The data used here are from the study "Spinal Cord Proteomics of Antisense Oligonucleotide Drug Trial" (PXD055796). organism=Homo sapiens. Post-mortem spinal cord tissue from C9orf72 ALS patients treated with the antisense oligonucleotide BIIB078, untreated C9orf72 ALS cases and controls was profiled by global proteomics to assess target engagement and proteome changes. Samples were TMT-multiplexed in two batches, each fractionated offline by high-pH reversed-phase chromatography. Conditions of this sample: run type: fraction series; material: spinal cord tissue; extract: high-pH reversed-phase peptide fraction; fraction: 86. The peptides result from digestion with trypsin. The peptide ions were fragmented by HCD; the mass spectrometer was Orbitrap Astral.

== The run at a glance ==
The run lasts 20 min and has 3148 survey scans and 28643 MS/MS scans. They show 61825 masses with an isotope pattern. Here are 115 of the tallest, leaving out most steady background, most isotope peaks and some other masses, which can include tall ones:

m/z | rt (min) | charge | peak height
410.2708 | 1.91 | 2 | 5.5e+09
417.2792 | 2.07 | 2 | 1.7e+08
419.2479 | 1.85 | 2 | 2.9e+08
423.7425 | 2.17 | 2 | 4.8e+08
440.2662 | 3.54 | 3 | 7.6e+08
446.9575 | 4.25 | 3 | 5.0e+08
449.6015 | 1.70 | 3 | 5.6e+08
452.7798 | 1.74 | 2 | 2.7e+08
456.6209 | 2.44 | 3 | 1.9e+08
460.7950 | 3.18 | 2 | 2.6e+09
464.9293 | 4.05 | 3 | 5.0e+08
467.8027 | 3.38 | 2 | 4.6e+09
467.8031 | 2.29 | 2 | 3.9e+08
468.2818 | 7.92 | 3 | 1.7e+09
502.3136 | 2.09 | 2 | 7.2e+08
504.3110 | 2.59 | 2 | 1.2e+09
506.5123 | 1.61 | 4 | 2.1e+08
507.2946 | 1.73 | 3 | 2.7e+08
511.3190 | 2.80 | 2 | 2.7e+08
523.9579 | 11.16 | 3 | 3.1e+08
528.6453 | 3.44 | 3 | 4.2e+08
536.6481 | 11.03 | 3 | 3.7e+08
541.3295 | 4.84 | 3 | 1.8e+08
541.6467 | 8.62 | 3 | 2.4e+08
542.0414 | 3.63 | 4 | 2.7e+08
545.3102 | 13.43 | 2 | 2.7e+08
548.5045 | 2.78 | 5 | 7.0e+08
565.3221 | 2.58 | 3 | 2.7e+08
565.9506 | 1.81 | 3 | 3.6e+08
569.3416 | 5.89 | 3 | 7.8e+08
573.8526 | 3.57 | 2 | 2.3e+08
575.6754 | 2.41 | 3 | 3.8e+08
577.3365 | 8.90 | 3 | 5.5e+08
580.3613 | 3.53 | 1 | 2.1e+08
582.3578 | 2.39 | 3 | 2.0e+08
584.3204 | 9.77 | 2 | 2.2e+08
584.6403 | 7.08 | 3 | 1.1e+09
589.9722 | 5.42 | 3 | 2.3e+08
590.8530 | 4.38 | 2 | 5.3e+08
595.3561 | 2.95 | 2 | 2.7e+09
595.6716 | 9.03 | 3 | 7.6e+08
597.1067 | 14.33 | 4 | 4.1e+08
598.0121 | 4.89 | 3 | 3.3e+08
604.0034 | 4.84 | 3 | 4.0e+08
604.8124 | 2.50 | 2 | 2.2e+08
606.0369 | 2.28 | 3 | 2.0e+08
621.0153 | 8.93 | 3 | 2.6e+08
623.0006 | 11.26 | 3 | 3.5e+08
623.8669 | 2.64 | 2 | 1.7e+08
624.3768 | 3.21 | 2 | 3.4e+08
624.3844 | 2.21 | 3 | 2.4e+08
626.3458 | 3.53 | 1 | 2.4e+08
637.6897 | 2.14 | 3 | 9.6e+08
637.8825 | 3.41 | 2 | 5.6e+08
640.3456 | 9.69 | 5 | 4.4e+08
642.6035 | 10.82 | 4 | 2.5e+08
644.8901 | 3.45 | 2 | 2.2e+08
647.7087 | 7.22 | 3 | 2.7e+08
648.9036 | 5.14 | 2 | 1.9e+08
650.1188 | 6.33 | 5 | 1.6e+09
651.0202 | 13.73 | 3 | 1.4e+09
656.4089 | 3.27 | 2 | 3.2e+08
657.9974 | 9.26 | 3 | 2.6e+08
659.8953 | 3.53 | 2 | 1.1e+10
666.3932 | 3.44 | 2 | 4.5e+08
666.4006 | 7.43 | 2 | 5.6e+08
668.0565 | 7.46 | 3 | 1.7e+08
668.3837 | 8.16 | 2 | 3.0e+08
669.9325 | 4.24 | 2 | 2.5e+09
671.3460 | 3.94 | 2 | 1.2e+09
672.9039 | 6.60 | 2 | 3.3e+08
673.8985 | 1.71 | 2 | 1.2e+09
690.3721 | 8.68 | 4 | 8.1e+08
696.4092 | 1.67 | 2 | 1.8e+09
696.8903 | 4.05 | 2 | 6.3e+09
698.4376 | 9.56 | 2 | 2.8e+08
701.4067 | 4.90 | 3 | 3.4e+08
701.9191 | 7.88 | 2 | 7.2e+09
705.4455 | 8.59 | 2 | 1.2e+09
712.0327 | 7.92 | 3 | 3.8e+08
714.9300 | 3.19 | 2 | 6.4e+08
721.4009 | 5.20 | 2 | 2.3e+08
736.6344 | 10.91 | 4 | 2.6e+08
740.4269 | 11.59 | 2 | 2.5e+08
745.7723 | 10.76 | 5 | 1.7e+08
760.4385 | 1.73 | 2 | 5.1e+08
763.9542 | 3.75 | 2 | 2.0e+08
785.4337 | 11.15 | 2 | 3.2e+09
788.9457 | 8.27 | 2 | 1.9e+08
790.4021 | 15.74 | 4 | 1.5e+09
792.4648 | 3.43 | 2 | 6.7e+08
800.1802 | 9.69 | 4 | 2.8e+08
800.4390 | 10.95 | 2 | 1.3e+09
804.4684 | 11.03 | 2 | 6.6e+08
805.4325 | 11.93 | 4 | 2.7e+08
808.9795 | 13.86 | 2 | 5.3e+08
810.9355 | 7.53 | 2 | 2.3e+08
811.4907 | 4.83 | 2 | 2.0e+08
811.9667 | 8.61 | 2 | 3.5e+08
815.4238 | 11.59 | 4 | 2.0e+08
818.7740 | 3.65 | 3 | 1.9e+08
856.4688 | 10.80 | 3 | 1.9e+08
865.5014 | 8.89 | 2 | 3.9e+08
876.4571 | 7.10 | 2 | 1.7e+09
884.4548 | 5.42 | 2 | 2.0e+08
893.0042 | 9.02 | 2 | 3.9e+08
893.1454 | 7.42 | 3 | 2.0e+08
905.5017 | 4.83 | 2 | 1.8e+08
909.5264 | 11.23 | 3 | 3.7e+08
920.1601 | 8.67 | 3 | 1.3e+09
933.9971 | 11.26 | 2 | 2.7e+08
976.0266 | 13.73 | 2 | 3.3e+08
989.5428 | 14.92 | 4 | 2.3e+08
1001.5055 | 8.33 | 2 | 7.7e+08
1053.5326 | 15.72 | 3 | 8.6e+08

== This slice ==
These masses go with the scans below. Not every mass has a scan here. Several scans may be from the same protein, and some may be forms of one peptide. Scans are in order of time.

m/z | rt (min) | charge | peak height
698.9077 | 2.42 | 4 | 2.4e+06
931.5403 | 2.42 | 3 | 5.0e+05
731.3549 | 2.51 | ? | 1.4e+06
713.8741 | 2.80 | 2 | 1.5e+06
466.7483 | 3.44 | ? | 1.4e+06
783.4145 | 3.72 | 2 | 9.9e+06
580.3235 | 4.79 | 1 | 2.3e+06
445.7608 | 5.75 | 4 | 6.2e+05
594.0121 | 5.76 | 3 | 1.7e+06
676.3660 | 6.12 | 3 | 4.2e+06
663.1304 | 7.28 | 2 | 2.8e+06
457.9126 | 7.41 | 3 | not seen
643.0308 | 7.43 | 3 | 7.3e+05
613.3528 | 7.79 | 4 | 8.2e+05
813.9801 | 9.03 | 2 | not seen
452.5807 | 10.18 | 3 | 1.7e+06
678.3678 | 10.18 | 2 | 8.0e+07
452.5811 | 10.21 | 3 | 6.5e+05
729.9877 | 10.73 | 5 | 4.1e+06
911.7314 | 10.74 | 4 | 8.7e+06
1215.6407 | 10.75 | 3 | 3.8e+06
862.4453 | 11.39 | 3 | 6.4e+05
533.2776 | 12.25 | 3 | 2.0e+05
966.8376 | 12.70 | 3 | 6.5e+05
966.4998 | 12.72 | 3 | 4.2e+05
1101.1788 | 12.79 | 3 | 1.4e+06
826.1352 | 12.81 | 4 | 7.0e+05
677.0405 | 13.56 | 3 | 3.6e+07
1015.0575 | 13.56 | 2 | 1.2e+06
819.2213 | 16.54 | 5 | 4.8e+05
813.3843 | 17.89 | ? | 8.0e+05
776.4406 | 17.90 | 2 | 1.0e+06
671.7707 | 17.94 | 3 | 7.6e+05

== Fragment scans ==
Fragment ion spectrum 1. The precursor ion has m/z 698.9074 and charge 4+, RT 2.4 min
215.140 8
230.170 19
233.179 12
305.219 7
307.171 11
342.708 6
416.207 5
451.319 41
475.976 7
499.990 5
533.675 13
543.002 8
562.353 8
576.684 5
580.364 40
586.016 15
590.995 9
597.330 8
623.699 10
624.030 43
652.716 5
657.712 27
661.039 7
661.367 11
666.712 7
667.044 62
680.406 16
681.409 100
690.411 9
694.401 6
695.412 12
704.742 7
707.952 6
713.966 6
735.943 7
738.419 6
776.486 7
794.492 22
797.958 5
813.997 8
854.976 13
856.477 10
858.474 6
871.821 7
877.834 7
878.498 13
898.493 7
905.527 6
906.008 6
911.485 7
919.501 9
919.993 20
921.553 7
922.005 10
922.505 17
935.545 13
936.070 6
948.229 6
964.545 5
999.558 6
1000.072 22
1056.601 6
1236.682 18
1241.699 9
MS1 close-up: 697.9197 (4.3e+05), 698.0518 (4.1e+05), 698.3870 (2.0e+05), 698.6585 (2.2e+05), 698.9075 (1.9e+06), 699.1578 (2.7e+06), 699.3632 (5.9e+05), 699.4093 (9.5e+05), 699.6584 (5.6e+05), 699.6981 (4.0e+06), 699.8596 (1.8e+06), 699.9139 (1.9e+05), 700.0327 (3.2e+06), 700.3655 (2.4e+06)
Marked peaks: int IT at 215.140; y1 at 451.319; b5+++ at 499.990; b6+++ at 543.002; y2-H2O at 562.353; y2 at 580.364; b7+++ at 586.016; b8+++ at 624.030; b9+++ at 667.044; y3 at 681.409; int K(tmtpro)QE at 690.411; p-H2O++++ at 694.401; b10+++ at 704.742; b4++ at 713.966; b11+++ at 738.419; y4-H2O at 776.486; y4 at 794.492; b6++ at 813.997; y5-H2O at 905.527; b8++ at 935.545; b9++ at 1000.072; b10++ at 1056.601
Peptide: (tmtpro)-K(tmtpro)K(tmtpro)QEAEENEITEK(tmtpro)
Posterior probability: 0.99
Competing matches: n/a
Protein: Ubiquitin carboxyl-terminal hydrolase 8 (USP8, P40818)

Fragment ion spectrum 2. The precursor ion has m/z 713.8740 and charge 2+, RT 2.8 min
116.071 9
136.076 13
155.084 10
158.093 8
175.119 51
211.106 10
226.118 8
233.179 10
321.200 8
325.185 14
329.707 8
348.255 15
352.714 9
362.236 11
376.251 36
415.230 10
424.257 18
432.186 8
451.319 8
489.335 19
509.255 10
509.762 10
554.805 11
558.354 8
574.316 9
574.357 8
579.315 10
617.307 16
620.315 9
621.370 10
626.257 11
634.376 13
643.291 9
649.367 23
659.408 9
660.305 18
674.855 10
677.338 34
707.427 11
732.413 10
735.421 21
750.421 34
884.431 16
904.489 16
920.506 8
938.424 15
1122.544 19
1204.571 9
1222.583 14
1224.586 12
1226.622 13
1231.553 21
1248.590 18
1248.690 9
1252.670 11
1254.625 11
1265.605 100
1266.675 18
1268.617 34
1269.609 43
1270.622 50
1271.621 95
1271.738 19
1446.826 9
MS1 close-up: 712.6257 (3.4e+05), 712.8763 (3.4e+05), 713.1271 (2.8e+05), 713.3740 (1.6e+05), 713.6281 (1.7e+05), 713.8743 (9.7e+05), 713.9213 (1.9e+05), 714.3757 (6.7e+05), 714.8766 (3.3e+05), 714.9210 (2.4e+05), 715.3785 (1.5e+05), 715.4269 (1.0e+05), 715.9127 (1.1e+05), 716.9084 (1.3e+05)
Marked peaks: Imm-Y at 136.076; y1-NH3 at 158.093; y1 at 175.119; a1 at 348.255; b1 at 376.251; int PGYN at 432.186; b2 at 489.335; a3 at 621.370; b3 at 649.367; y6-NH3 at 660.305; y6 at 677.338; b4-H2O at 732.413; b4 at 750.421; b6 at 904.489; y8 at 938.424
Peptide: (tmtpro)-ALC(cam)TPGYNAR
Posterior probability: 0.99
Competing matches: n/a
Protein: Protein HGH1 homolog (HGH1, Q9BTY7)

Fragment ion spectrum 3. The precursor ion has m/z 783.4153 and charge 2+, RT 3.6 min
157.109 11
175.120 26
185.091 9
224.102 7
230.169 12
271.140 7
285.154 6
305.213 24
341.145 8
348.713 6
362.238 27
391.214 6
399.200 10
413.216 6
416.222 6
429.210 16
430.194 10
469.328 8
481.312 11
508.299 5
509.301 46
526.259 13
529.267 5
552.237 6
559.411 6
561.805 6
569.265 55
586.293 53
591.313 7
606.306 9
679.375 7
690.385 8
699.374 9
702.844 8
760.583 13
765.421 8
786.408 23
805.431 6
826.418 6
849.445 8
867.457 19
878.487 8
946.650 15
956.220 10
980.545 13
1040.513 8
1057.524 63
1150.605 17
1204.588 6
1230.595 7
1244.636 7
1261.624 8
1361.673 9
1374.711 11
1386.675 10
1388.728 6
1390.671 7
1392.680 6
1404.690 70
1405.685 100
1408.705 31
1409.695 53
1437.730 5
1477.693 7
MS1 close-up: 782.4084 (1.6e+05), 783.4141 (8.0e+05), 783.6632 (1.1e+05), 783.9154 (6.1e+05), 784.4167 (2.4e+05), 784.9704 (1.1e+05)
Marked peaks: y1-H2O at 157.109; y1 at 175.120; int PS at 185.091; cleaved tag at 305.213; b1 at 362.238; y4-NH3 at 399.200; y4 at 416.222; a2 at 481.312; b2 at 509.301; y11++ at 529.267; y6-NH3 at 569.265; y6 at 586.293; b4 at 679.375; y7 at 699.374; y8 at 786.408; b6-H2O at 849.445; b6 at 867.457; b7 at 980.545; y11-NH3 at 1040.513; y11 at 1057.524; b9 at 1150.605; y12 at 1204.588
Peptide: (tmtpro)-GFP(ox)GTSLP(ox)GPSGR
Posterior probability: 0.75
Competing matches: n/a
Protein: Collagen alpha-1(IV) chain (COL4A1, P02462), if the peptide is right

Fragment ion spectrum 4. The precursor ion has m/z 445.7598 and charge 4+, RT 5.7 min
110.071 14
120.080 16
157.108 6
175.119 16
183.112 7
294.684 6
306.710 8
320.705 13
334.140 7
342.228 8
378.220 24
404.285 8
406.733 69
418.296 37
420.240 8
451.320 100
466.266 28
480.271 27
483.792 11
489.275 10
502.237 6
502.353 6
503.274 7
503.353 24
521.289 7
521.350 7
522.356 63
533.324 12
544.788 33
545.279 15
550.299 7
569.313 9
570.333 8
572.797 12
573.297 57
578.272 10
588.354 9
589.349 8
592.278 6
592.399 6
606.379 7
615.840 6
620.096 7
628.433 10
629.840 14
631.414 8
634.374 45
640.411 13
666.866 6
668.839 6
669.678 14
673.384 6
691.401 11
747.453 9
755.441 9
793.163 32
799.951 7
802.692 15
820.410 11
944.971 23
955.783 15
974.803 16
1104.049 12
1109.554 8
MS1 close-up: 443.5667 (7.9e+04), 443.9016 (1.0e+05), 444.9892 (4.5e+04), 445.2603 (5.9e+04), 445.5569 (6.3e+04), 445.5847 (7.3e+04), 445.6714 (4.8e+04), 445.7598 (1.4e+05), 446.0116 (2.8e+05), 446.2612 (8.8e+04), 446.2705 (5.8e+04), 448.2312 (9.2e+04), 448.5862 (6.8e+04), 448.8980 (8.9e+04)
Marked peaks: Imm-H at 110.071; Imm-F at 120.080; b3++ at 320.705; int GFE at 334.140; b4++ at 378.220; b1 at 404.285; b5++ at 406.733; y1 at 451.320; b6++ at 480.271; b2 at 503.353; y2 at 522.356; b7++ at 544.788; b8++ at 573.297; b9++ at 629.840; b3 at 640.411; b4 at 755.441
Peptide: (tmtpro)-VVHDGFEGLAK(tmtpro)
Posterior probability: 0.99
Competing matches: n/a
Protein: ATP-dependent 6-phosphofructokinase, muscle type (PFKM, P08237) (or a close relative)

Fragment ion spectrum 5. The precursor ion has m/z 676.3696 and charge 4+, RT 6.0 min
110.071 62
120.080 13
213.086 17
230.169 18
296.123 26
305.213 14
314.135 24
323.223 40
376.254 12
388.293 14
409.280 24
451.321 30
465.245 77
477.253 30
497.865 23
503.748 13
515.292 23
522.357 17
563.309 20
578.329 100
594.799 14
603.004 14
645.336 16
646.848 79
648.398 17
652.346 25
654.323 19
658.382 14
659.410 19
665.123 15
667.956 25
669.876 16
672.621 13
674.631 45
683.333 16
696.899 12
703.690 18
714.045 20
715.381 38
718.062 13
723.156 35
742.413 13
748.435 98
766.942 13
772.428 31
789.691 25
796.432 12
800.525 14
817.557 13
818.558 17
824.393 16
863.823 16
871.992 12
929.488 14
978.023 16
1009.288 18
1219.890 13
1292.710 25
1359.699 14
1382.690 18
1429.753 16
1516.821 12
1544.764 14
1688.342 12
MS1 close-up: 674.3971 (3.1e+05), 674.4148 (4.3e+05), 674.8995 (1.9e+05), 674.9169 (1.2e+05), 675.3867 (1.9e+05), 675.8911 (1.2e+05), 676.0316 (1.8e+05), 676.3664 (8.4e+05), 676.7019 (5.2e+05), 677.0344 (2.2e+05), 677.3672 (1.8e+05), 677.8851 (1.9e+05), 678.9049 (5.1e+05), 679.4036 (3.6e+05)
Marked peaks: Imm-H at 110.071; int PD at 213.086; int PDT-H2O at 296.123; cleaved tag at 305.213; int PDT at 314.135; y4++ at 409.280; b1 at 465.245; y9+++ at 477.253; b2 at 578.329; y8++ at 646.848; y14+++ at 652.346; y9++ at 715.381; b4 at 748.435; y4-NH3 at 800.525; y4 at 817.557; y12++ at 871.992; y13++ at 929.488; y14++ at 978.023; y8 at 1292.710; y9 at 1429.753
Peptide: (tmtpro)-C(cam)IVAPDTVIHC(cam)EGEPIK(tmtpro)R
Posterior probability: 0.90
Competing matches: n/a
Protein: Transitional endoplasmic reticulum ATPase (VCP, P55072)

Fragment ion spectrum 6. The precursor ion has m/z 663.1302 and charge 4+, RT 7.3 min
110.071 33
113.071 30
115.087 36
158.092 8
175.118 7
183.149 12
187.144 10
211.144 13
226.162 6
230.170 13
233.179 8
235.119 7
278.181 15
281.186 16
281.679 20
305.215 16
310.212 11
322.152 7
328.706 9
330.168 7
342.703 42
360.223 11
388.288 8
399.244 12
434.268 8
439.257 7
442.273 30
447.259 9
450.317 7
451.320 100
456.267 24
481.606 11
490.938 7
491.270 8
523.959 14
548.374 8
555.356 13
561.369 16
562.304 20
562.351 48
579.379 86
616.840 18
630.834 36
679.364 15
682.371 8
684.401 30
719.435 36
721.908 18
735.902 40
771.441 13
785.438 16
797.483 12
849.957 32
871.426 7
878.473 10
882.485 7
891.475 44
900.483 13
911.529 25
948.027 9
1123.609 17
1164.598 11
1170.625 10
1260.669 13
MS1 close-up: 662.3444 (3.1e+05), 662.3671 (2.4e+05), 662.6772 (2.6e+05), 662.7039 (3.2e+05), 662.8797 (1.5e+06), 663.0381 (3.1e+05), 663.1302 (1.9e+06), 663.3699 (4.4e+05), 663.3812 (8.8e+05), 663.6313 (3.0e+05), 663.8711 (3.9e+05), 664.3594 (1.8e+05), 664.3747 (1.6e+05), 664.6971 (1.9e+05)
Marked peaks: Imm-H at 110.071; int PI-CO at 183.149; int PI at 211.144; y1++ at 226.162; int HP at 235.119; b2++ at 278.181; y2-NH3++ at 281.679; cleaved tag at 305.215; int PIV at 310.212; int VET at 330.168; b3++ at 342.703; y6+++ at 360.223; b4++ at 399.244; int PIVE at 439.257; b1 at 442.273; b5-H2O++ at 447.259; y1 at 451.320; b5++ at 456.267; b10+++ at 490.938; b10+++ 13C at 491.270; b11+++ at 523.959; b2 at 555.356; y2-H2O at 561.369; b7++ at 562.304; y2-NH3 at 562.351; y2 at 579.379; b8++ at 630.834; b9++ at 679.364; b3 at 684.401; b10++ at 735.902; b11++ at 785.438; b4 at 797.483; b12++ at 849.957; b13-H2O++ at 891.475; b13++ at 900.483; b5 at 911.529; b14-H2O++ at 948.027; b7 at 1123.609; b8 at 1260.669
Peptide: (tmtpro)-HLEINPDHPIVETLRQK(tmtpro) with an M+2 precursor
Posterior probability: 0.65
Competing matches: (tmtpro)-HLEINPDHPIVETLRQ(deam)K(tmtpro) with an M+1 precursor - 0.25
The extra dalton could be deamidation or an isotope peak.
Protein: Heat shock protein HSP 90-beta (HSP90AB1, P08238)

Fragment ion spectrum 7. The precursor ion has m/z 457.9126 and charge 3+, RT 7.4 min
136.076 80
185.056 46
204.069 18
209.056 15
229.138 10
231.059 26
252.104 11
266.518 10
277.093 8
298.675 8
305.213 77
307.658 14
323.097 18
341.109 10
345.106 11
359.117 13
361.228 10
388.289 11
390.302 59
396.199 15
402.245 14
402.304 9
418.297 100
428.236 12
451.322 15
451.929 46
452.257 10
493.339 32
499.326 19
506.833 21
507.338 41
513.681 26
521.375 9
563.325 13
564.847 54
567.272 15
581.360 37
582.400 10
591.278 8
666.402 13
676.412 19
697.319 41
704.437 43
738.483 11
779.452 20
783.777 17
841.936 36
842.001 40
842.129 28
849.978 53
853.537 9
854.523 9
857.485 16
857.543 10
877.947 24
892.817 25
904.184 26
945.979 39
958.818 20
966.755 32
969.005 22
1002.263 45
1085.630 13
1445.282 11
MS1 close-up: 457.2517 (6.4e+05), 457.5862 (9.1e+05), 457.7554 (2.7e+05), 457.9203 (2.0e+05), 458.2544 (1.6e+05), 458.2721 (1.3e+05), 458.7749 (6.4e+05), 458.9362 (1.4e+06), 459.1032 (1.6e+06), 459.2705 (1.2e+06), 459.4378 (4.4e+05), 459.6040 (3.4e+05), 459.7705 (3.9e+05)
Marked peaks: cleaved tag at 305.213; b1 at 452.257; y4 at 563.325; b2 at 567.272; y5 at 676.412
Peptide: (tmtpro)-M(ox)DELQLFR
Posterior probability: 0.90
Competing matches: n/a
Protein: Transitional endoplasmic reticulum ATPase (VCP, P55072)

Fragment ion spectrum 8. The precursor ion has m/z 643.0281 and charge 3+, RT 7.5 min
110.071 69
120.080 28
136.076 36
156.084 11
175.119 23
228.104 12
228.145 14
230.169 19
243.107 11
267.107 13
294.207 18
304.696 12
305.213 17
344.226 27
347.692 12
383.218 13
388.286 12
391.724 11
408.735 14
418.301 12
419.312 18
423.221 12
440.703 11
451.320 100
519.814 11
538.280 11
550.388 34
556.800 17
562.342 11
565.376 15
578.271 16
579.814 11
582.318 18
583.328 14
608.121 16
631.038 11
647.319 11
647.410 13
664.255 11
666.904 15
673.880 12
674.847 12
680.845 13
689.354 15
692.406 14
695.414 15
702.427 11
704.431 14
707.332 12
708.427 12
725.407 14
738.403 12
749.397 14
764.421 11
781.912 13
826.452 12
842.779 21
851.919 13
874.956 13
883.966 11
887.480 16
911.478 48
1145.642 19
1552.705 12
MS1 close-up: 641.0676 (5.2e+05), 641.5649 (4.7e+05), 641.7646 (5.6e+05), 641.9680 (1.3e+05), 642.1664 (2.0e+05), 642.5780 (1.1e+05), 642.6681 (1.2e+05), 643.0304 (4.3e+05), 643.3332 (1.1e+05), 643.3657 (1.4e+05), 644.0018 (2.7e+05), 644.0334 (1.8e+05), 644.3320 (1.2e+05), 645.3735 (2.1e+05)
Marked peaks: Imm-H at 110.071; Imm-Y at 136.076; cleaved tag at 305.213; y3++ at 344.226; y1 at 451.320; y2 at 550.388; b2 at 582.318; b9-NH3++ at 680.845; b9++ at 689.354; b3 at 695.414; b4-H2O at 764.421; b5 at 911.478; y7 at 1145.642
Peptide: (tmtpro)-NYLSELSEHVK(tmtpro)
Posterior probability: 0.99
Competing matches: n/a
Protein: Rho GTPase-activating protein 1 (ARHGAP1, Q07960)

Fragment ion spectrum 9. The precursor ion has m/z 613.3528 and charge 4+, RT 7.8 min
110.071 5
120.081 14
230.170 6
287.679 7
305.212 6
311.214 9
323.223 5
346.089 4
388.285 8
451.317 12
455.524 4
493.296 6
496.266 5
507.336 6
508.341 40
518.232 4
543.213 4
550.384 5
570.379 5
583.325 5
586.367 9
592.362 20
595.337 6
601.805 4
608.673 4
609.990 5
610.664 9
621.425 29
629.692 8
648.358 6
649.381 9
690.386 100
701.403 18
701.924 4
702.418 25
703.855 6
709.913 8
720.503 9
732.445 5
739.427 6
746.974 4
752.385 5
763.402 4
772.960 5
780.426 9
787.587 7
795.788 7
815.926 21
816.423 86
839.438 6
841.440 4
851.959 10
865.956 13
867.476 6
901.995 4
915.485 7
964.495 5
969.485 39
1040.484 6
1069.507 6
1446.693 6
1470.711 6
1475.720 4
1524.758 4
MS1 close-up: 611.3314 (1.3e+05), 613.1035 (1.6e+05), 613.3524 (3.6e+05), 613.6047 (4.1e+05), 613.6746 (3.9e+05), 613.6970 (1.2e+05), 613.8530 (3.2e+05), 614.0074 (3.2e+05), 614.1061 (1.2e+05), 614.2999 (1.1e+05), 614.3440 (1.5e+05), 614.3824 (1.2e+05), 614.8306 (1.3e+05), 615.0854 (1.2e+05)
Marked peaks: Imm-F at 120.081; cleaved tag at 305.212; y3++ at 311.214; int DDD at 346.089; y1 at 451.317; b2 at 493.296; y2 at 508.341; b5++ at 586.367; b3 at 592.362; y3 at 621.425; b7++ at 701.403; y4 at 720.503; b4 at 739.427; b9++ at 816.423; b10++ at 865.956; b11++ at 915.485
Peptide: (tmtpro)-STVFK(tmtpro)DDDDVVIGK(tmtpro)
Posterior probability: 0.99
Competing matches: n/a
Protein: Actin-related protein 2/3 complex subunit 2 (ARPC2, O15144)

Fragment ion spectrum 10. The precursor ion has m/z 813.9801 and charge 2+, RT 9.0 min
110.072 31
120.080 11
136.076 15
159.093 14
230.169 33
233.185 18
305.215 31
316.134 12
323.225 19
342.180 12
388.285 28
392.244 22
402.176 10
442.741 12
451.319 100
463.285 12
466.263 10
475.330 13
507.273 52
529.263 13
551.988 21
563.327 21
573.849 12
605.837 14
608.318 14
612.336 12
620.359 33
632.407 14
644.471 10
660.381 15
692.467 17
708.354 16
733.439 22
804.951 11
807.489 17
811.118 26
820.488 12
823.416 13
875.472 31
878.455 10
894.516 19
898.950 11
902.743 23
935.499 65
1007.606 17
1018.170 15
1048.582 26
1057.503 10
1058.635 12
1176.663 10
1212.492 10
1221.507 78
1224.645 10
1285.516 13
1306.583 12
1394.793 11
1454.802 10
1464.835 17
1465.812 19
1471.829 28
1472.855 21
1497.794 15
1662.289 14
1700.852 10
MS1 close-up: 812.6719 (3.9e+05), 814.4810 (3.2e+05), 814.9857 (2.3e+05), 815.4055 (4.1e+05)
Marked peaks: cleaved tag at 305.215; b1 at 392.244; y1 at 451.319; b2 at 507.273; b3 at 620.359; y3 at 692.467; b4 at 733.439; y4 at 807.489; y5 at 894.516; b6 at 935.499; y6 at 1007.606; b7 at 1048.582
Peptide: (tmtpro)-SDLLSDLQK(tmtpro)
Posterior probability: 0.99
Competing matches: n/a
Protein: ATP-dependent 6-phosphofructokinase, muscle type (PFKM, P08237)

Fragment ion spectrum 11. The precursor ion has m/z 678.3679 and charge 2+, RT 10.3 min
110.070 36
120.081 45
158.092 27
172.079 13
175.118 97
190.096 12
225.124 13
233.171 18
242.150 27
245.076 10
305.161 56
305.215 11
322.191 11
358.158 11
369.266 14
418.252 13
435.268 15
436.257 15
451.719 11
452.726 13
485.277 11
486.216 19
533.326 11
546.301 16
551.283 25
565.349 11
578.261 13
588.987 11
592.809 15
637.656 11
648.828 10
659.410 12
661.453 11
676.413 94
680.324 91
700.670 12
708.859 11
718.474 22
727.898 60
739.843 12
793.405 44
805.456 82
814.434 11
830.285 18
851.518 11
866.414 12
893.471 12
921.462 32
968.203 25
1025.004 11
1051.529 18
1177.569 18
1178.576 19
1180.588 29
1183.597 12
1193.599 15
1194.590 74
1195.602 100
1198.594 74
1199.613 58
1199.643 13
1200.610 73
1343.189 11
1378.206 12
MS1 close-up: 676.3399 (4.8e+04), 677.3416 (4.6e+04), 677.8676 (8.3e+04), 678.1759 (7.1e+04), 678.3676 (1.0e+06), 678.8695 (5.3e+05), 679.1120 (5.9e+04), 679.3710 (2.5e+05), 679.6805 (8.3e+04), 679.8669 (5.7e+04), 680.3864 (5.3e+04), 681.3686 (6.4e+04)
Against scan 7, this peptide measures about 15.99 Da lighter. Shared peaks include scan 7's y5. Moved by the same mass: scan 7's b1 to 436.257, b2 to 551.283.
Marked peaks: Imm-F at 120.081; y1-NH3 at 158.092; y1 at 175.118; y2-NH3 at 305.161; cleaved tag at 305.215; y2 at 322.191; int DEL at 358.158; y3-NH3 at 418.252; y3 at 435.268; b1 at 436.257; int DELQ at 486.216; y4-NH3 at 546.301; b2 at 551.283; y5 at 676.413; b3 at 680.324; b4 at 793.405; y6 at 805.456; a5 at 893.471; b5 at 921.462
Peptide: (tmtpro)-MDELQLFR
Posterior probability: 0.99
Competing matches: n/a
Protein: Transitional endoplasmic reticulum ATPase (VCP, P55072)

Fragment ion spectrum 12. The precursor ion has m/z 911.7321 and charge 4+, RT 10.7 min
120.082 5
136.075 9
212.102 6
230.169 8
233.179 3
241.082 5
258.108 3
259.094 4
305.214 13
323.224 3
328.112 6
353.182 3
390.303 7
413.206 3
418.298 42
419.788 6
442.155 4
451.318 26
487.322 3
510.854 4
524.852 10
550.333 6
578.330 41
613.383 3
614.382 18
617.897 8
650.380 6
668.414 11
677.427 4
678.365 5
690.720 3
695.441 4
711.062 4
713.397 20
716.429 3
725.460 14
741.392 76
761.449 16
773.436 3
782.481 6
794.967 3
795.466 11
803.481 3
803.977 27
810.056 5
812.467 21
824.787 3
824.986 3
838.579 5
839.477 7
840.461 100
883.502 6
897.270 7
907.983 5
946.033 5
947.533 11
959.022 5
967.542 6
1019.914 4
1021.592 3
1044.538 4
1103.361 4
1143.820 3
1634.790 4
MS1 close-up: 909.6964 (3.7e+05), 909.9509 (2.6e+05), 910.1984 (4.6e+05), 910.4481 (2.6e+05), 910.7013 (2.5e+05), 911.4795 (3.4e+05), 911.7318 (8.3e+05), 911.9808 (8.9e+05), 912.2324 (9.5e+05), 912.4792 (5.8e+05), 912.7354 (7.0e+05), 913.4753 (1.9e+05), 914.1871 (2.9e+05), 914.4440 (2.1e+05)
Marked peaks: Imm-F at 120.082; Imm-Y at 136.075; cleaved tag at 305.214; int N(deam)PD at 328.112; b2++ at 419.788; y1 at 451.318; b4++ at 524.852; y2 at 614.382; b5++ at 617.897; b6++ at 668.414; y3 at 761.449; b8-H2O++ at 794.967; b8-NH3++ at 795.466; b8++ at 803.977; b2 at 838.579; y5 at 947.533; b11-NH3++ at 959.022; b11++ at 967.542
Peptide: (tmtpro)-TK(tmtpro)PIWTRN(deam)PDDITQEEYGEFYK(tmtpro)
Posterior probability: 0.65
Competing matches: (tmtpro)-TK(tmtpro)PIWTR(cit)NPDDITQEEYGEFYK(tmtpro) - 0.25
The site of the modification is ambiguous.
Protein: Heat shock protein HSP 90-beta (HSP90AB1, P08238)

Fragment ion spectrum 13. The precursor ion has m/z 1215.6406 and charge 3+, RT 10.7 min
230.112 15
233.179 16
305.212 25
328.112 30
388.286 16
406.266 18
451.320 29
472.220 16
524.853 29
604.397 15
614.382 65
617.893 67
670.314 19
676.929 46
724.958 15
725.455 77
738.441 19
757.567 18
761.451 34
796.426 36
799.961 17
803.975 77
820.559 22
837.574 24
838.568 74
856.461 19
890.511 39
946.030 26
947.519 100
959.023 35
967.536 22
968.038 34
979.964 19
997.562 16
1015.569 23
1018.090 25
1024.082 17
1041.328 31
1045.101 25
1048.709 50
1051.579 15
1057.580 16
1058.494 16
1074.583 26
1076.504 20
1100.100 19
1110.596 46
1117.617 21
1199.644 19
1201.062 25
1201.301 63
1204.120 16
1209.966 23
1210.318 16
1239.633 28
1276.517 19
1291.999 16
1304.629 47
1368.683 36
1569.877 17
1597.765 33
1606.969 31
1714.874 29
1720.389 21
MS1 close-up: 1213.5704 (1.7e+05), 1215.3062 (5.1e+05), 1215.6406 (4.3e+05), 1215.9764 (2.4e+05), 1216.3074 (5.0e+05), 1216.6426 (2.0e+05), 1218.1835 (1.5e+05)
Marked peaks: int TQ at 230.112; b1 at 406.266; y1 at 451.320; b4++ at 524.853; y2 at 614.382; b5++ at 617.893; y3 at 761.451; b8++ at 803.975; b2-H2O at 820.559; b2 at 838.568; y4 at 890.511; y5 at 947.519; b11-NH3++ at 959.023; b11++ at 967.536; b11++ 13C at 968.038; b12-NH3++ at 1015.569; b12++ at 1024.082; b4 at 1048.709; b13++ at 1074.583; y6 at 1110.596; y7 at 1239.633; y8 at 1368.683; y10 at 1597.765; b8 at 1606.969
Peptide: (tmtpro)-TK(tmtpro)PIWTRN(deam)PDDITQEEYGEFYK(tmtpro) with an M+1 precursor
Posterior probability: 0.90
Competing matches: n/a
Protein: Heat shock protein HSP 90-beta (HSP90AB1, P08238)

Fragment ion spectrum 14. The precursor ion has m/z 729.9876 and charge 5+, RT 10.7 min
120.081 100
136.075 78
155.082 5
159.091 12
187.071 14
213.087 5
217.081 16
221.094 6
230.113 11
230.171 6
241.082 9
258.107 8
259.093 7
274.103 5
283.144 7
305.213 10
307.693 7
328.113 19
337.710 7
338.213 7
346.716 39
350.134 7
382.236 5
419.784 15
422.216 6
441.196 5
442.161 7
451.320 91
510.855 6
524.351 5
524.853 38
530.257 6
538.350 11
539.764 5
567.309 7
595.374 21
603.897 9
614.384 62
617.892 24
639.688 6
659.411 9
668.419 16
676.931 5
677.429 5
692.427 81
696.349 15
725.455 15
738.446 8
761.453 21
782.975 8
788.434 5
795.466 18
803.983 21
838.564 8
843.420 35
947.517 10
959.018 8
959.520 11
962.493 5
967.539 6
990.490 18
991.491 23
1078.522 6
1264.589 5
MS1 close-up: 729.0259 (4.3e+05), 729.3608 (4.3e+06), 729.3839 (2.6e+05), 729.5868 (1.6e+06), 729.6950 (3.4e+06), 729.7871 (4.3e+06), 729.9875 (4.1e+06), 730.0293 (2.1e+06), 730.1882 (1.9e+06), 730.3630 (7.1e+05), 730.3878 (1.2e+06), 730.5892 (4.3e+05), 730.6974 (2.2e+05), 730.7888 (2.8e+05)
Marked peaks: Imm-F at 120.081; Imm-Y at 136.075; Imm-W at 159.091; int GE at 187.071; int N(deam)P at 213.087; int YG at 221.094; int TQ at 230.113; int EE-H2O at 241.082; int QE at 258.107; int EE at 259.093; cleaved tag at 305.213; y2++ at 307.693; int N(deam)PD at 328.113; int EYG at 350.134; b2++ at 419.784; int PDDI at 441.196; y1 at 451.320; b4++ at 524.853; y2 at 614.384; b5++ at 617.892; b6-H2O++ at 659.411; b6++ at 668.419; y3 at 761.453; b8-NH3++ at 795.466; b8++ at 803.983; b2 at 838.564; y5 at 947.517; b11-NH3++ at 959.018; b11-NH3++ 13C at 959.520; b11++ at 967.539
Peptide: (tmtpro)-TK(tmtpro)PIWTRN(deam)PDDITQEEYGEFYK(tmtpro) with an M+2 precursor
Posterior probability: 0.80
Competing matches: n/a
Protein: Heat shock protein HSP 90-beta (HSP90AB1, P08238), if the peptide is right

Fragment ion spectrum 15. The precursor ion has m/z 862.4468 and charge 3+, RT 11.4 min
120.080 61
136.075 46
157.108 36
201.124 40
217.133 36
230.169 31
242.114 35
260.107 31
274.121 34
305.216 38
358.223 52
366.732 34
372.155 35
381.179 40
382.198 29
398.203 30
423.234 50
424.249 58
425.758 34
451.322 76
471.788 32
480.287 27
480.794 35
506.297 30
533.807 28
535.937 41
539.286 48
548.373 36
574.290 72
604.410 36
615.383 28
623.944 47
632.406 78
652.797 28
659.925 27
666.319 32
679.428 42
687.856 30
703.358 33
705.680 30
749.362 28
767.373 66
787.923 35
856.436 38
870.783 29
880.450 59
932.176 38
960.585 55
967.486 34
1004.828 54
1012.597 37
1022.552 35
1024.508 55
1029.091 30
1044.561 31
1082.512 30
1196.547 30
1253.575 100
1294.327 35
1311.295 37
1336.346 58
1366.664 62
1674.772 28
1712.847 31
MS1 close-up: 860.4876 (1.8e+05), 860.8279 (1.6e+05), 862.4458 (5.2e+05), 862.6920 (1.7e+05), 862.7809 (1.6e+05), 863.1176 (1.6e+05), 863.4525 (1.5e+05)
Marked peaks: Imm-F at 120.080; y1-H2O at 157.108; cleaved tag at 305.216; b4-H2O++ at 358.223; y3 at 423.234; b5++ at 424.249; b6-H2O++ at 471.788; b6++ at 480.794; a3 at 604.410; b3-NH3 at 615.383; b3 at 632.406; y6 at 666.319; y7-H2O at 749.362; y7 at 767.373; p-H2O+++ at 856.436; y8 at 880.450; b6 at 960.585; y9 at 967.486; y10 at 1024.508; y12 at 1196.547; y13 at 1253.575; y14 at 1366.664
Peptide: (tmtpro)-R(cit)GITNLC(cam)VIGGDGSLTGADTFR
Posterior probability: 0.75
Competing matches: (tmtpro)-RGITN(deam)LC(cam)VIGGDGSLTGADTFR - 0.10
The site of the modification is ambiguous.
Protein: ATP-dependent 6-phosphofructokinase, muscle type (PFKM, P08237)

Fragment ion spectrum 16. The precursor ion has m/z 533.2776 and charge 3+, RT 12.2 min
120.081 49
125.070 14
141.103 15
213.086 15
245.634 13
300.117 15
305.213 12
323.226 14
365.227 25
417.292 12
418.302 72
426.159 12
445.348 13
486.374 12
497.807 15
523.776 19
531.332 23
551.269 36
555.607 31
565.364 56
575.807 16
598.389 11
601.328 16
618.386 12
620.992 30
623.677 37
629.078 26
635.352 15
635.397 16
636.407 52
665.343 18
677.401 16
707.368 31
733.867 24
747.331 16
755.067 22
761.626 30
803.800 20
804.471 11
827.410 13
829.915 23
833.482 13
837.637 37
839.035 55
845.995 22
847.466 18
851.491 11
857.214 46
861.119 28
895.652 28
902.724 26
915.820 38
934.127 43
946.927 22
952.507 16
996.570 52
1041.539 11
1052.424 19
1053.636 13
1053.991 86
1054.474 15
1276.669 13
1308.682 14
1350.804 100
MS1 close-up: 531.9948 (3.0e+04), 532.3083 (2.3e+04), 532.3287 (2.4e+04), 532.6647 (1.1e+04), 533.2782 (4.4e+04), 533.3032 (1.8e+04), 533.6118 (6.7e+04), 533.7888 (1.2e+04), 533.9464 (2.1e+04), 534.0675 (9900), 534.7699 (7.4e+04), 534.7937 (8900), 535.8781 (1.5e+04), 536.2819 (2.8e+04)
Marked peaks: Imm-F at 120.081; cleaved tag at 305.213; b2 at 565.364; b3-H2O at 618.386; b3 at 636.407; y7 at 747.331; b5-H2O at 833.482; b5 at 851.491
Peptide: (tmtpro)-IFANTPDSGC(cam)VL
Posterior probability: 0.80
Competing matches: n/a
Protein: ATP-dependent 6-phosphofructokinase, muscle type (PFKM, P08237), if the peptide is right

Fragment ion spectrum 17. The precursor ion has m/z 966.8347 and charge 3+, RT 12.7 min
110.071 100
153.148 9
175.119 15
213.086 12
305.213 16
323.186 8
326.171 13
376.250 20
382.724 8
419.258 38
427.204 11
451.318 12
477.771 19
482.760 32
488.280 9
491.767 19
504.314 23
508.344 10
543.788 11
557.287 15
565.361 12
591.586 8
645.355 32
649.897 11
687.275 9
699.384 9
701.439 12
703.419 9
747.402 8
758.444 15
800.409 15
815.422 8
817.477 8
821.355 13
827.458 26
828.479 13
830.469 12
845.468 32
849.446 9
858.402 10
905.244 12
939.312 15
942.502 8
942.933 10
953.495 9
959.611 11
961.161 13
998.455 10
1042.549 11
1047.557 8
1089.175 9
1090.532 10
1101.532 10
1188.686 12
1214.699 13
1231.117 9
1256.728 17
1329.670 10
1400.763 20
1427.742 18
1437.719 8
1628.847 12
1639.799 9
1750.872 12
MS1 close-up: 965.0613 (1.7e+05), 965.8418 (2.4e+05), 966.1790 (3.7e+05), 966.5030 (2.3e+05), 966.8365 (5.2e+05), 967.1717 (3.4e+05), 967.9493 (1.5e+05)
Marked peaks: Imm-H at 110.071; y1 at 175.119; cleaved tag at 305.213; int PDI at 326.171; b1 at 419.258; b6-H2O++ at 482.760; y4 at 488.280; b6++ at 491.767; b7++ at 557.287; b3 at 645.355; b4 at 758.444; a5 at 817.477; b5-H2O at 827.458; y7 at 830.469; b5 at 845.468; y21-H2O++ at 1231.117; b10-H2O at 1437.719
Peptide: (tmtpro)-NPEISHMLN(deam)NPDIMRQTLELAR with an M+1 precursor
Posterior probability: 0.35
Competing matches: (tmtpro)-NPEISHMLNNPDIMRQ(deam)TLELAR with an M+1 precursor - 0.30; (tmtpro)-NPEISHMLNN(deam)PDIMRQTLELAR with an M+1 precursor - 0.20
Protein: Isoform 2 of Ubiquilin-1 (UBQLN1, Q9UMX0-2) (or a close relative), if the peptide is right

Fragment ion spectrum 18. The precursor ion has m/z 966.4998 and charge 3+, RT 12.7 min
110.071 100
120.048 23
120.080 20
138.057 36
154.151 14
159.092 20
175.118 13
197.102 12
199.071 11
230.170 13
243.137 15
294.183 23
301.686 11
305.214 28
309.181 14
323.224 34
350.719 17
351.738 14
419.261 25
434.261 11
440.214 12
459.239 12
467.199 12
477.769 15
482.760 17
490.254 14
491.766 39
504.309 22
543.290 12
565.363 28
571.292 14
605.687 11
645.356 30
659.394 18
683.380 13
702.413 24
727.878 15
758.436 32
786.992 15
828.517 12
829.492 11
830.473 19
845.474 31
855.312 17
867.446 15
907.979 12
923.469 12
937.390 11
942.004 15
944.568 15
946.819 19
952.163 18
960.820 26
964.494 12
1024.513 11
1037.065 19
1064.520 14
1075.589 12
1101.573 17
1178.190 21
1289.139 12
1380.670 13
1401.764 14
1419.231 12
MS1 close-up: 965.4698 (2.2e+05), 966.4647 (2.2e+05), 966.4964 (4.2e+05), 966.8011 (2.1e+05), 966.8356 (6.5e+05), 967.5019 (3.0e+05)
Marked peaks: Imm-H at 110.071; y1 at 175.118; cleaved tag at 305.214; b1 at 419.261; int NPDI at 440.214; b6-H2O++ at 482.760; b6++ at 491.766; b3 at 645.356; y6 at 702.413; b10++ at 727.878; b4 at 758.436; b5 at 845.474; p-NH3+++ at 960.820; y9-NH3 at 1101.573
Peptide: (tmtpro)-NPEISHMLNNPDIMRQ(deam)TLELAR
Posterior probability: 0.40
Competing matches: (tmtpro)-NPEISHMLN(deam)NPDIMRQTLELAR - 0.20; (tmtpro)-NPEISHMLNN(deam)PDIMRQTLELAR - 0.05
Protein: Isoform 2 of Ubiquilin-1 (UBQLN1, Q9UMX0-2) (or a close relative), if the peptide is right

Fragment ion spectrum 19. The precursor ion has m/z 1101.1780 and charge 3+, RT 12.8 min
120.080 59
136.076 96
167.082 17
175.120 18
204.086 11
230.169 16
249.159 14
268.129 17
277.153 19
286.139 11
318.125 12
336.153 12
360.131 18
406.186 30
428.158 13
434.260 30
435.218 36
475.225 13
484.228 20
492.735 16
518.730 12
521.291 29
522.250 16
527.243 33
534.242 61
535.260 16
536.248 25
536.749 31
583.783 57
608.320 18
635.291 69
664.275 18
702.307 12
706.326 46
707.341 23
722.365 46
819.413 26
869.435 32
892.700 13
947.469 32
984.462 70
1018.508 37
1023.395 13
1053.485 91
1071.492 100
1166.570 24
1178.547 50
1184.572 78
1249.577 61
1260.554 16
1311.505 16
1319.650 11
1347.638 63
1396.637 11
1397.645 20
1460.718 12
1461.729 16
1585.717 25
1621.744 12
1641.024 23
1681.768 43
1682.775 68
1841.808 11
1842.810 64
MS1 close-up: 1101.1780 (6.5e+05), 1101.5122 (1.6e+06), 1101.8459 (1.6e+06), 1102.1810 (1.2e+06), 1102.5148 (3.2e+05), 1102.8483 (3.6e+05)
Marked peaks: Imm-F at 120.080; Imm-Y at 136.076; y1 at 175.120; int IY-CO at 249.159; int PST-H2O at 268.129; int IY at 277.153; int PST at 286.139; y2-NH3 at 318.125; int STF at 336.153; int C(cam)AQ at 360.131; y3 at 406.186; b1 at 434.260; b2 at 521.291; y5 at 534.242; b3 at 608.320; y6 at 635.291; int PSTFAC(cam) at 664.275; y7 at 706.326; b4 at 722.365; y8 at 819.413; b5 at 869.435; y9 at 947.469; b6 at 984.462; y10 at 1018.508; b7-H2O at 1053.485; b7 at 1071.492; b8-H2O at 1166.570; y11 at 1178.547; b8 at 1184.572; y12 at 1249.577; a9 at 1319.650; b9 at 1347.638; y13 at 1396.637; b10 at 1460.718; b10 13C at 1461.729; y16 at 1681.768; y16 13C at 1682.775; y17 at 1841.808
Peptide: (tmtpro)-ESSNFDSIYIC(cam)PSTFAC(cam)AQLATGAAC(cam)R
Posterior probability: 0.99
Competing matches: n/a
Protein: Protein deacetylase HDAC6 (HDAC6, Q9UBN7)

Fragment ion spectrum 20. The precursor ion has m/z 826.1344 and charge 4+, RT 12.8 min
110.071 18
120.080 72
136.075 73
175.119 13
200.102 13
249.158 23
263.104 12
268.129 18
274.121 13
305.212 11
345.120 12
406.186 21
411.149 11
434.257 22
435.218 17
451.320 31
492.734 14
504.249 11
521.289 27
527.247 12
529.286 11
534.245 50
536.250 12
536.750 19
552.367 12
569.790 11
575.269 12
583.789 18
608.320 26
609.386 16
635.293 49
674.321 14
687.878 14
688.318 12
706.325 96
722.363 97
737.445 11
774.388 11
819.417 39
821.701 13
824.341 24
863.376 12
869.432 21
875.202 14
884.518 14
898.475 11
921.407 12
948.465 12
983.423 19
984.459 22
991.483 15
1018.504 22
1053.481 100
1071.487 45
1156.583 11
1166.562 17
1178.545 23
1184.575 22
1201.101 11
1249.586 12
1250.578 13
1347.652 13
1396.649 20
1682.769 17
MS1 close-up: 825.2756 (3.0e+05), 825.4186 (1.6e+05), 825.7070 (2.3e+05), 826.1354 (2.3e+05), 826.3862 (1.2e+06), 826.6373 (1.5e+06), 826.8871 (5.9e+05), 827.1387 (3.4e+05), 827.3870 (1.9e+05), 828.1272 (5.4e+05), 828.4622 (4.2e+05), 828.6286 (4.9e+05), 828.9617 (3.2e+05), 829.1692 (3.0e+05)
The same neutral mass as scan 19, in a different charge state and at about the same time. Shared peaks include that scan's y5, y6, y7, y8, y10, y11, y12 and y13.
Marked peaks: Imm-F at 120.080; Imm-Y at 136.075; y1 at 175.119; int AQ at 200.102; int FD at 263.104; int IC(cam) at 274.121; cleaved tag at 305.212; int C(cam)PS at 345.120; y3 at 406.186; b1 at 434.257; b2 at 521.289; y5 at 534.245; b3 at 608.320; y6 at 635.293; y7-H2O at 688.318; y7 at 706.325; b4 at 722.363; y8 at 819.417; b5 at 869.432; y17++ at 921.407; b6 at 984.459; y10 at 1018.504; b7-H2O at 1053.481; b7 at 1071.487; a8 at 1156.583; b8-H2O at 1166.562; y11 at 1178.545; b8 at 1184.575; y12 at 1249.586; y12 13C at 1250.578; y13 at 1396.649
Peptide: (tmtpro)-ESSNFDSIYIC(cam)PSTFAC(cam)AQLATGAAC(cam)R
Posterior probability: 0.99
Competing matches: n/a
Protein: Protein deacetylase HDAC6 (HDAC6, Q9UBN7)

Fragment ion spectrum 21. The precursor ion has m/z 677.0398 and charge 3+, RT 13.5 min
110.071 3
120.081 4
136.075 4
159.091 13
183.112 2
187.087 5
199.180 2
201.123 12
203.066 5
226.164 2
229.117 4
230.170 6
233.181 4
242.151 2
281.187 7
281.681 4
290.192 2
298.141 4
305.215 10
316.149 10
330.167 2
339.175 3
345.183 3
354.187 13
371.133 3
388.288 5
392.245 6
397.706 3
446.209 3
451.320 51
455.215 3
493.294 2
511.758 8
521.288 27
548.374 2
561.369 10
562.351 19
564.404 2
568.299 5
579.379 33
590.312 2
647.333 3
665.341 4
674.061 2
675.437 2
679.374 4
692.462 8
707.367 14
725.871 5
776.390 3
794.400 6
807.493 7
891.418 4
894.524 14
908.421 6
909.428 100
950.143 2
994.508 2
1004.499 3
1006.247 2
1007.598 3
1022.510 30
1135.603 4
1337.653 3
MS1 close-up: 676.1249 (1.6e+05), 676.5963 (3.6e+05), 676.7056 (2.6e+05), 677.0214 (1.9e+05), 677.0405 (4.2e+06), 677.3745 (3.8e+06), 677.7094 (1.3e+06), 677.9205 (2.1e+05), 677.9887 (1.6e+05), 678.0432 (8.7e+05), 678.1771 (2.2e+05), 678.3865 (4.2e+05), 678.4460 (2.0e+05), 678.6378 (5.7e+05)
Against scan 10, the neutral mass is about 402.15 Da heavier. The peaks in common include scan 10's b1, y1, y3, y4, y5 and y6. Shifted by that mass: that scan's b2 to 909.428 (b5 here), b3 to 1022.510 (b6 here), b4 to 1135.603 (b7 here), b6 to 1337.653 (b9 here).
Marked peaks: Imm-W at 159.091; int LS-H2O at 183.112; int LS at 201.123; int SD at 203.066; y1++ at 226.164; int DL at 229.117; int LQ at 242.151; y2-NH3++ at 281.681; y2++ at 290.192; int SDL-H2O at 298.141; cleaved tag at 305.215; int SDL at 316.149; b1 at 392.245; y1 at 451.320; a2 at 493.294; b2 at 521.288; y2-H2O at 561.369; y2-NH3 at 562.351; y2 at 579.379; y3-NH3 at 675.437; a3 at 679.374; y3 at 692.462; b3 at 707.367; b4-H2O at 776.390; b4 at 794.400; y4 at 807.493; b5-H2O at 891.418; y5 at 894.524; b5 at 909.428; a6 at 994.508; b6-H2O at 1004.499; y6 at 1007.598; b6 at 1022.510; b7 at 1135.603; b9 at 1337.653
Peptide: (tmtpro)-SEWSDLLSDLQK(tmtpro)
Posterior probability: 0.99
Competing matches: n/a
Protein: ATP-dependent 6-phosphofructokinase, muscle type (PFKM, P08237)

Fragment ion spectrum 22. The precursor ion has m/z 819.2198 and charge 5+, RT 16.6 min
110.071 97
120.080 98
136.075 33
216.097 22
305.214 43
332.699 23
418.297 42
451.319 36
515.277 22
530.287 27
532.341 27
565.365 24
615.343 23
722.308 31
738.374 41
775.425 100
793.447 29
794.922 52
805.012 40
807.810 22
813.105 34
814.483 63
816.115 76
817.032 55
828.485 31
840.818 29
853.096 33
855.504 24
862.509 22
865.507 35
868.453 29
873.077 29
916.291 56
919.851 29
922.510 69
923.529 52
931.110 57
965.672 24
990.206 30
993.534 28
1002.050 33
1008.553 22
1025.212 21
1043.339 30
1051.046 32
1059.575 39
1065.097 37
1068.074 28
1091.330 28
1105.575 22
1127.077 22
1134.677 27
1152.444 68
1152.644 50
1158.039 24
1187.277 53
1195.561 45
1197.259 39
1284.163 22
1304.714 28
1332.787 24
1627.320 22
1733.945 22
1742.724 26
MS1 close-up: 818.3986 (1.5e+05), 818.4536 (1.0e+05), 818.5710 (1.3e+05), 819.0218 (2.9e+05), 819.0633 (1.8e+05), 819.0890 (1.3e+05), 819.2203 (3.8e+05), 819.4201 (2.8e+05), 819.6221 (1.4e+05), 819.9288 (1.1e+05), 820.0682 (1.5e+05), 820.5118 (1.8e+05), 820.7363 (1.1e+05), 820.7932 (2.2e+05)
Marked peaks: Imm-H at 110.071; Imm-F at 120.080; Imm-Y at 136.075; cleaved tag at 305.214; b1 at 418.297; y1 at 451.319; y6++ at 530.287; b2 at 532.341; y2 at 565.365; y8++ at 615.343; y10++ at 738.374; b4 at 775.425; y11++ at 794.922; y12++ at 868.453; b6 at 993.534; y6 at 1059.575
Peptide: (tmtpro)-INDQFAGYSQQDSQELLLFLMDGLHEDLNK(tmtpro) with an M+2 precursor
Posterior probability: 0.90
Competing matches: n/a
Protein: Ubiquitin carboxyl-terminal hydrolase 8 (USP8, P40818)

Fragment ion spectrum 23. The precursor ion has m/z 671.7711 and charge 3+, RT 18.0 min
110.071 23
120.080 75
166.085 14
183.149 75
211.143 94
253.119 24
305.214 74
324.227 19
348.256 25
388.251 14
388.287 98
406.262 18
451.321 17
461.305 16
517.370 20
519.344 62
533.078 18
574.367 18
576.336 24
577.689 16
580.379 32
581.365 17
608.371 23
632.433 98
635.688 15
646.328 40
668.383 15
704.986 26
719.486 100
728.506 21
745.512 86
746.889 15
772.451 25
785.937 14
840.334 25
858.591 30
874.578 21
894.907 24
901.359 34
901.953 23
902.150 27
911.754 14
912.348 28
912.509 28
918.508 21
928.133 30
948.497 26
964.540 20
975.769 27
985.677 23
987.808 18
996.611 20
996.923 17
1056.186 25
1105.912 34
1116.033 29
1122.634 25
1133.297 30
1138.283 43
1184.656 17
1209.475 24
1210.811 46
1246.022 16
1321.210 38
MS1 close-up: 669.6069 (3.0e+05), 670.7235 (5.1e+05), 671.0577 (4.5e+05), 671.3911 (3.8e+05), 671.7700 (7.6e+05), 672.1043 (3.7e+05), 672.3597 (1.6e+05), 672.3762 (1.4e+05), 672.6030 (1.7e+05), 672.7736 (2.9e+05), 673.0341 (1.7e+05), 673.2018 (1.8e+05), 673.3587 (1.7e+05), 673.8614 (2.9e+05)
Marked peaks: Imm-F at 120.080; y1 at 166.085; y2 at 253.119; cleaved tag at 305.214; int PLI at 324.227; b1 at 406.262; b2 at 519.344; y5 at 576.336; b3 at 632.433; b7++ at 719.486; b4 at 745.512; b5 at 858.591
Peptide: (tmtpro)-TLLILFK(tmtpro)PLISF
Posterior probability: 0.99
Competing matches: n/a
Protein: Rho GTPase-activating protein 1 (ARHGAP1, Q07960)

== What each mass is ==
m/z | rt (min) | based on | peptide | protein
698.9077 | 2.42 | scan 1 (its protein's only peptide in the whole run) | (tmtpro)-K(tmtpro)K(tmtpro)QEAEENEITEK(tmtpro) | USP8 (rests on one peptide)
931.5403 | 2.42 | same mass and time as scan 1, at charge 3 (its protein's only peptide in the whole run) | (tmtpro)-K(tmtpro)K(tmtpro)QEAEENEITEK(tmtpro) | USP8 (rests on one peptide)
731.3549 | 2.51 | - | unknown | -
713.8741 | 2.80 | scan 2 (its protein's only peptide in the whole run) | (tmtpro)-ALC(cam)TPGYNAR | HGH1 (rests on one peptide)
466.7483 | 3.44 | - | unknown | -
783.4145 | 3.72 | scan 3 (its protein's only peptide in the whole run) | (tmtpro)-GFP(ox)GTSLP(ox)GPSGR (uncertain) | COL4A1, if the peptide is right (rests on one peptide)
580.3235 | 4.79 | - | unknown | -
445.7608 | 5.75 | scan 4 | (tmtpro)-VVHDGFEGLAK(tmtpro) | PFKM (or a close relative)
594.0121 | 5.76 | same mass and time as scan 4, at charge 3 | (tmtpro)-VVHDGFEGLAK(tmtpro) | PFKM (or a close relative)
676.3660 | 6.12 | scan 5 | (tmtpro)-C(cam)IVAPDTVIHC(cam)EGEPIK(tmtpro)R | VCP
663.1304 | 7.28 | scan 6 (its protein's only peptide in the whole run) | (tmtpro)-HLEINPDHPIVETLRQK(tmtpro) with an M+2 precursor (uncertain) | HSP90AB1 (rests on one peptide)
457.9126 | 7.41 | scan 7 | (tmtpro)-M(ox)DELQLFR | VCP
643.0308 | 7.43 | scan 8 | (tmtpro)-NYLSELSEHVK(tmtpro) | ARHGAP1
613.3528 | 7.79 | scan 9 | (tmtpro)-STVFK(tmtpro)DDDDVVIGK(tmtpro) | ARPC2
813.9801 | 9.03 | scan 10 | (tmtpro)-SDLLSDLQK(tmtpro) | PFKM
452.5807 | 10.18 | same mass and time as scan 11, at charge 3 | (tmtpro)-MDELQLFR | VCP
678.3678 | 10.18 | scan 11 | (tmtpro)-MDELQLFR | VCP
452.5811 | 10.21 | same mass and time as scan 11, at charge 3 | (tmtpro)-MDELQLFR | VCP
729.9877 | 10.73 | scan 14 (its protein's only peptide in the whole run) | (tmtpro)-TK(tmtpro)PIWTRN(deam)PDDITQEEYGEFYK(tmtpro) with an M+2 precursor (uncertain) | HSP90AB1, if the peptide is right (rests on one peptide)
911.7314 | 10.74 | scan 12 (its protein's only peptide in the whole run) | (tmtpro)-TK(tmtpro)PIWTRN(deam)PDDITQEEYGEFYK(tmtpro) (site uncertain) | HSP90AB1 (rests on one peptide)
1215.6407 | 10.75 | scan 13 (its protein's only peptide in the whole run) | (tmtpro)-TK(tmtpro)PIWTRN(deam)PDDITQEEYGEFYK(tmtpro) with an M+1 precursor | HSP90AB1 (rests on one peptide)
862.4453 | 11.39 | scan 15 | (tmtpro)-R(cit)GITNLC(cam)VIGGDGSLTGADTFR (site uncertain) | PFKM
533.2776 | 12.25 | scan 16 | (tmtpro)-IFANTPDSGC(cam)VL (uncertain) | PFKM, if the peptide is right
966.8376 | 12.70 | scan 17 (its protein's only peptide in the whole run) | (tmtpro)-NPEISHMLN(deam)NPDIMRQTLELAR with an M+1 precursor (only a guess) | UBQLN1 (or a close relative), if the peptide is right (rests on one peptide)
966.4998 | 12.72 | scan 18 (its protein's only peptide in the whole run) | (tmtpro)-NPEISHMLNNPDIMRQ(deam)TLELAR (only a guess) | UBQLN1 (or a close relative), if the peptide is right (rests on one peptide)
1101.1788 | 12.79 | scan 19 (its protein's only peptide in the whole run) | (tmtpro)-ESSNFDSIYIC(cam)PSTFAC(cam)AQLATGAAC(cam)R | HDAC6 (rests on one peptide)
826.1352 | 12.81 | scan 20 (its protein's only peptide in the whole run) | (tmtpro)-ESSNFDSIYIC(cam)PSTFAC(cam)AQLATGAAC(cam)R | HDAC6 (rests on one peptide)
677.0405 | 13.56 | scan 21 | (tmtpro)-SEWSDLLSDLQK(tmtpro) | PFKM
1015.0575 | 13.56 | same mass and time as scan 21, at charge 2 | (tmtpro)-SEWSDLLSDLQK(tmtpro) | PFKM
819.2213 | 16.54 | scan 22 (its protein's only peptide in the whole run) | (tmtpro)-INDQFAGYSQQDSQELLLFLMDGLHEDLNK(tmtpro) with an M+2 precursor | USP8 (rests on one peptide)
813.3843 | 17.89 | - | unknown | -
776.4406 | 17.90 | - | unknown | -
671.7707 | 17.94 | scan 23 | (tmtpro)-TLLILFK(tmtpro)PLISF | ARHGAP1

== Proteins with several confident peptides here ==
- Scans 1 and 22: 2 peptides of Ubiquitin carboxyl-terminal hydrolase 8 (USP8, P40818). These scans cover residues 505-517 and 857-886 of its 1118 residues.
- Scans 4, 10, 15 and 21: 4 peptides of ATP-dependent 6-phosphofructokinase, muscle type (PFKM, P08237). These scans cover residues 108-141 and 435-445 of its 780 residues. 1 of the peptides could also come from a close relative. Scan 16 may belong here too.
- Scans 5, 7 and 11: 2 peptides of Transitional endoplasmic reticulum ATPase (VCP, P55072). These scans cover residues 46-53 and 174-191 of its 806 residues.
- Scans 6, 12 and 13: 2 peptides of Heat shock protein HSP 90-beta (HSP90AB1, P08238). These scans cover residues 285-306 and 625-641 of its 724 residues. Scan 14 may belong here too.
- Scans 8 and 23: 2 peptides of Rho GTPase-activating protein 1 (ARHGAP1, Q07960). These scans cover residues 169-180 and 190-200 of its 439 residues.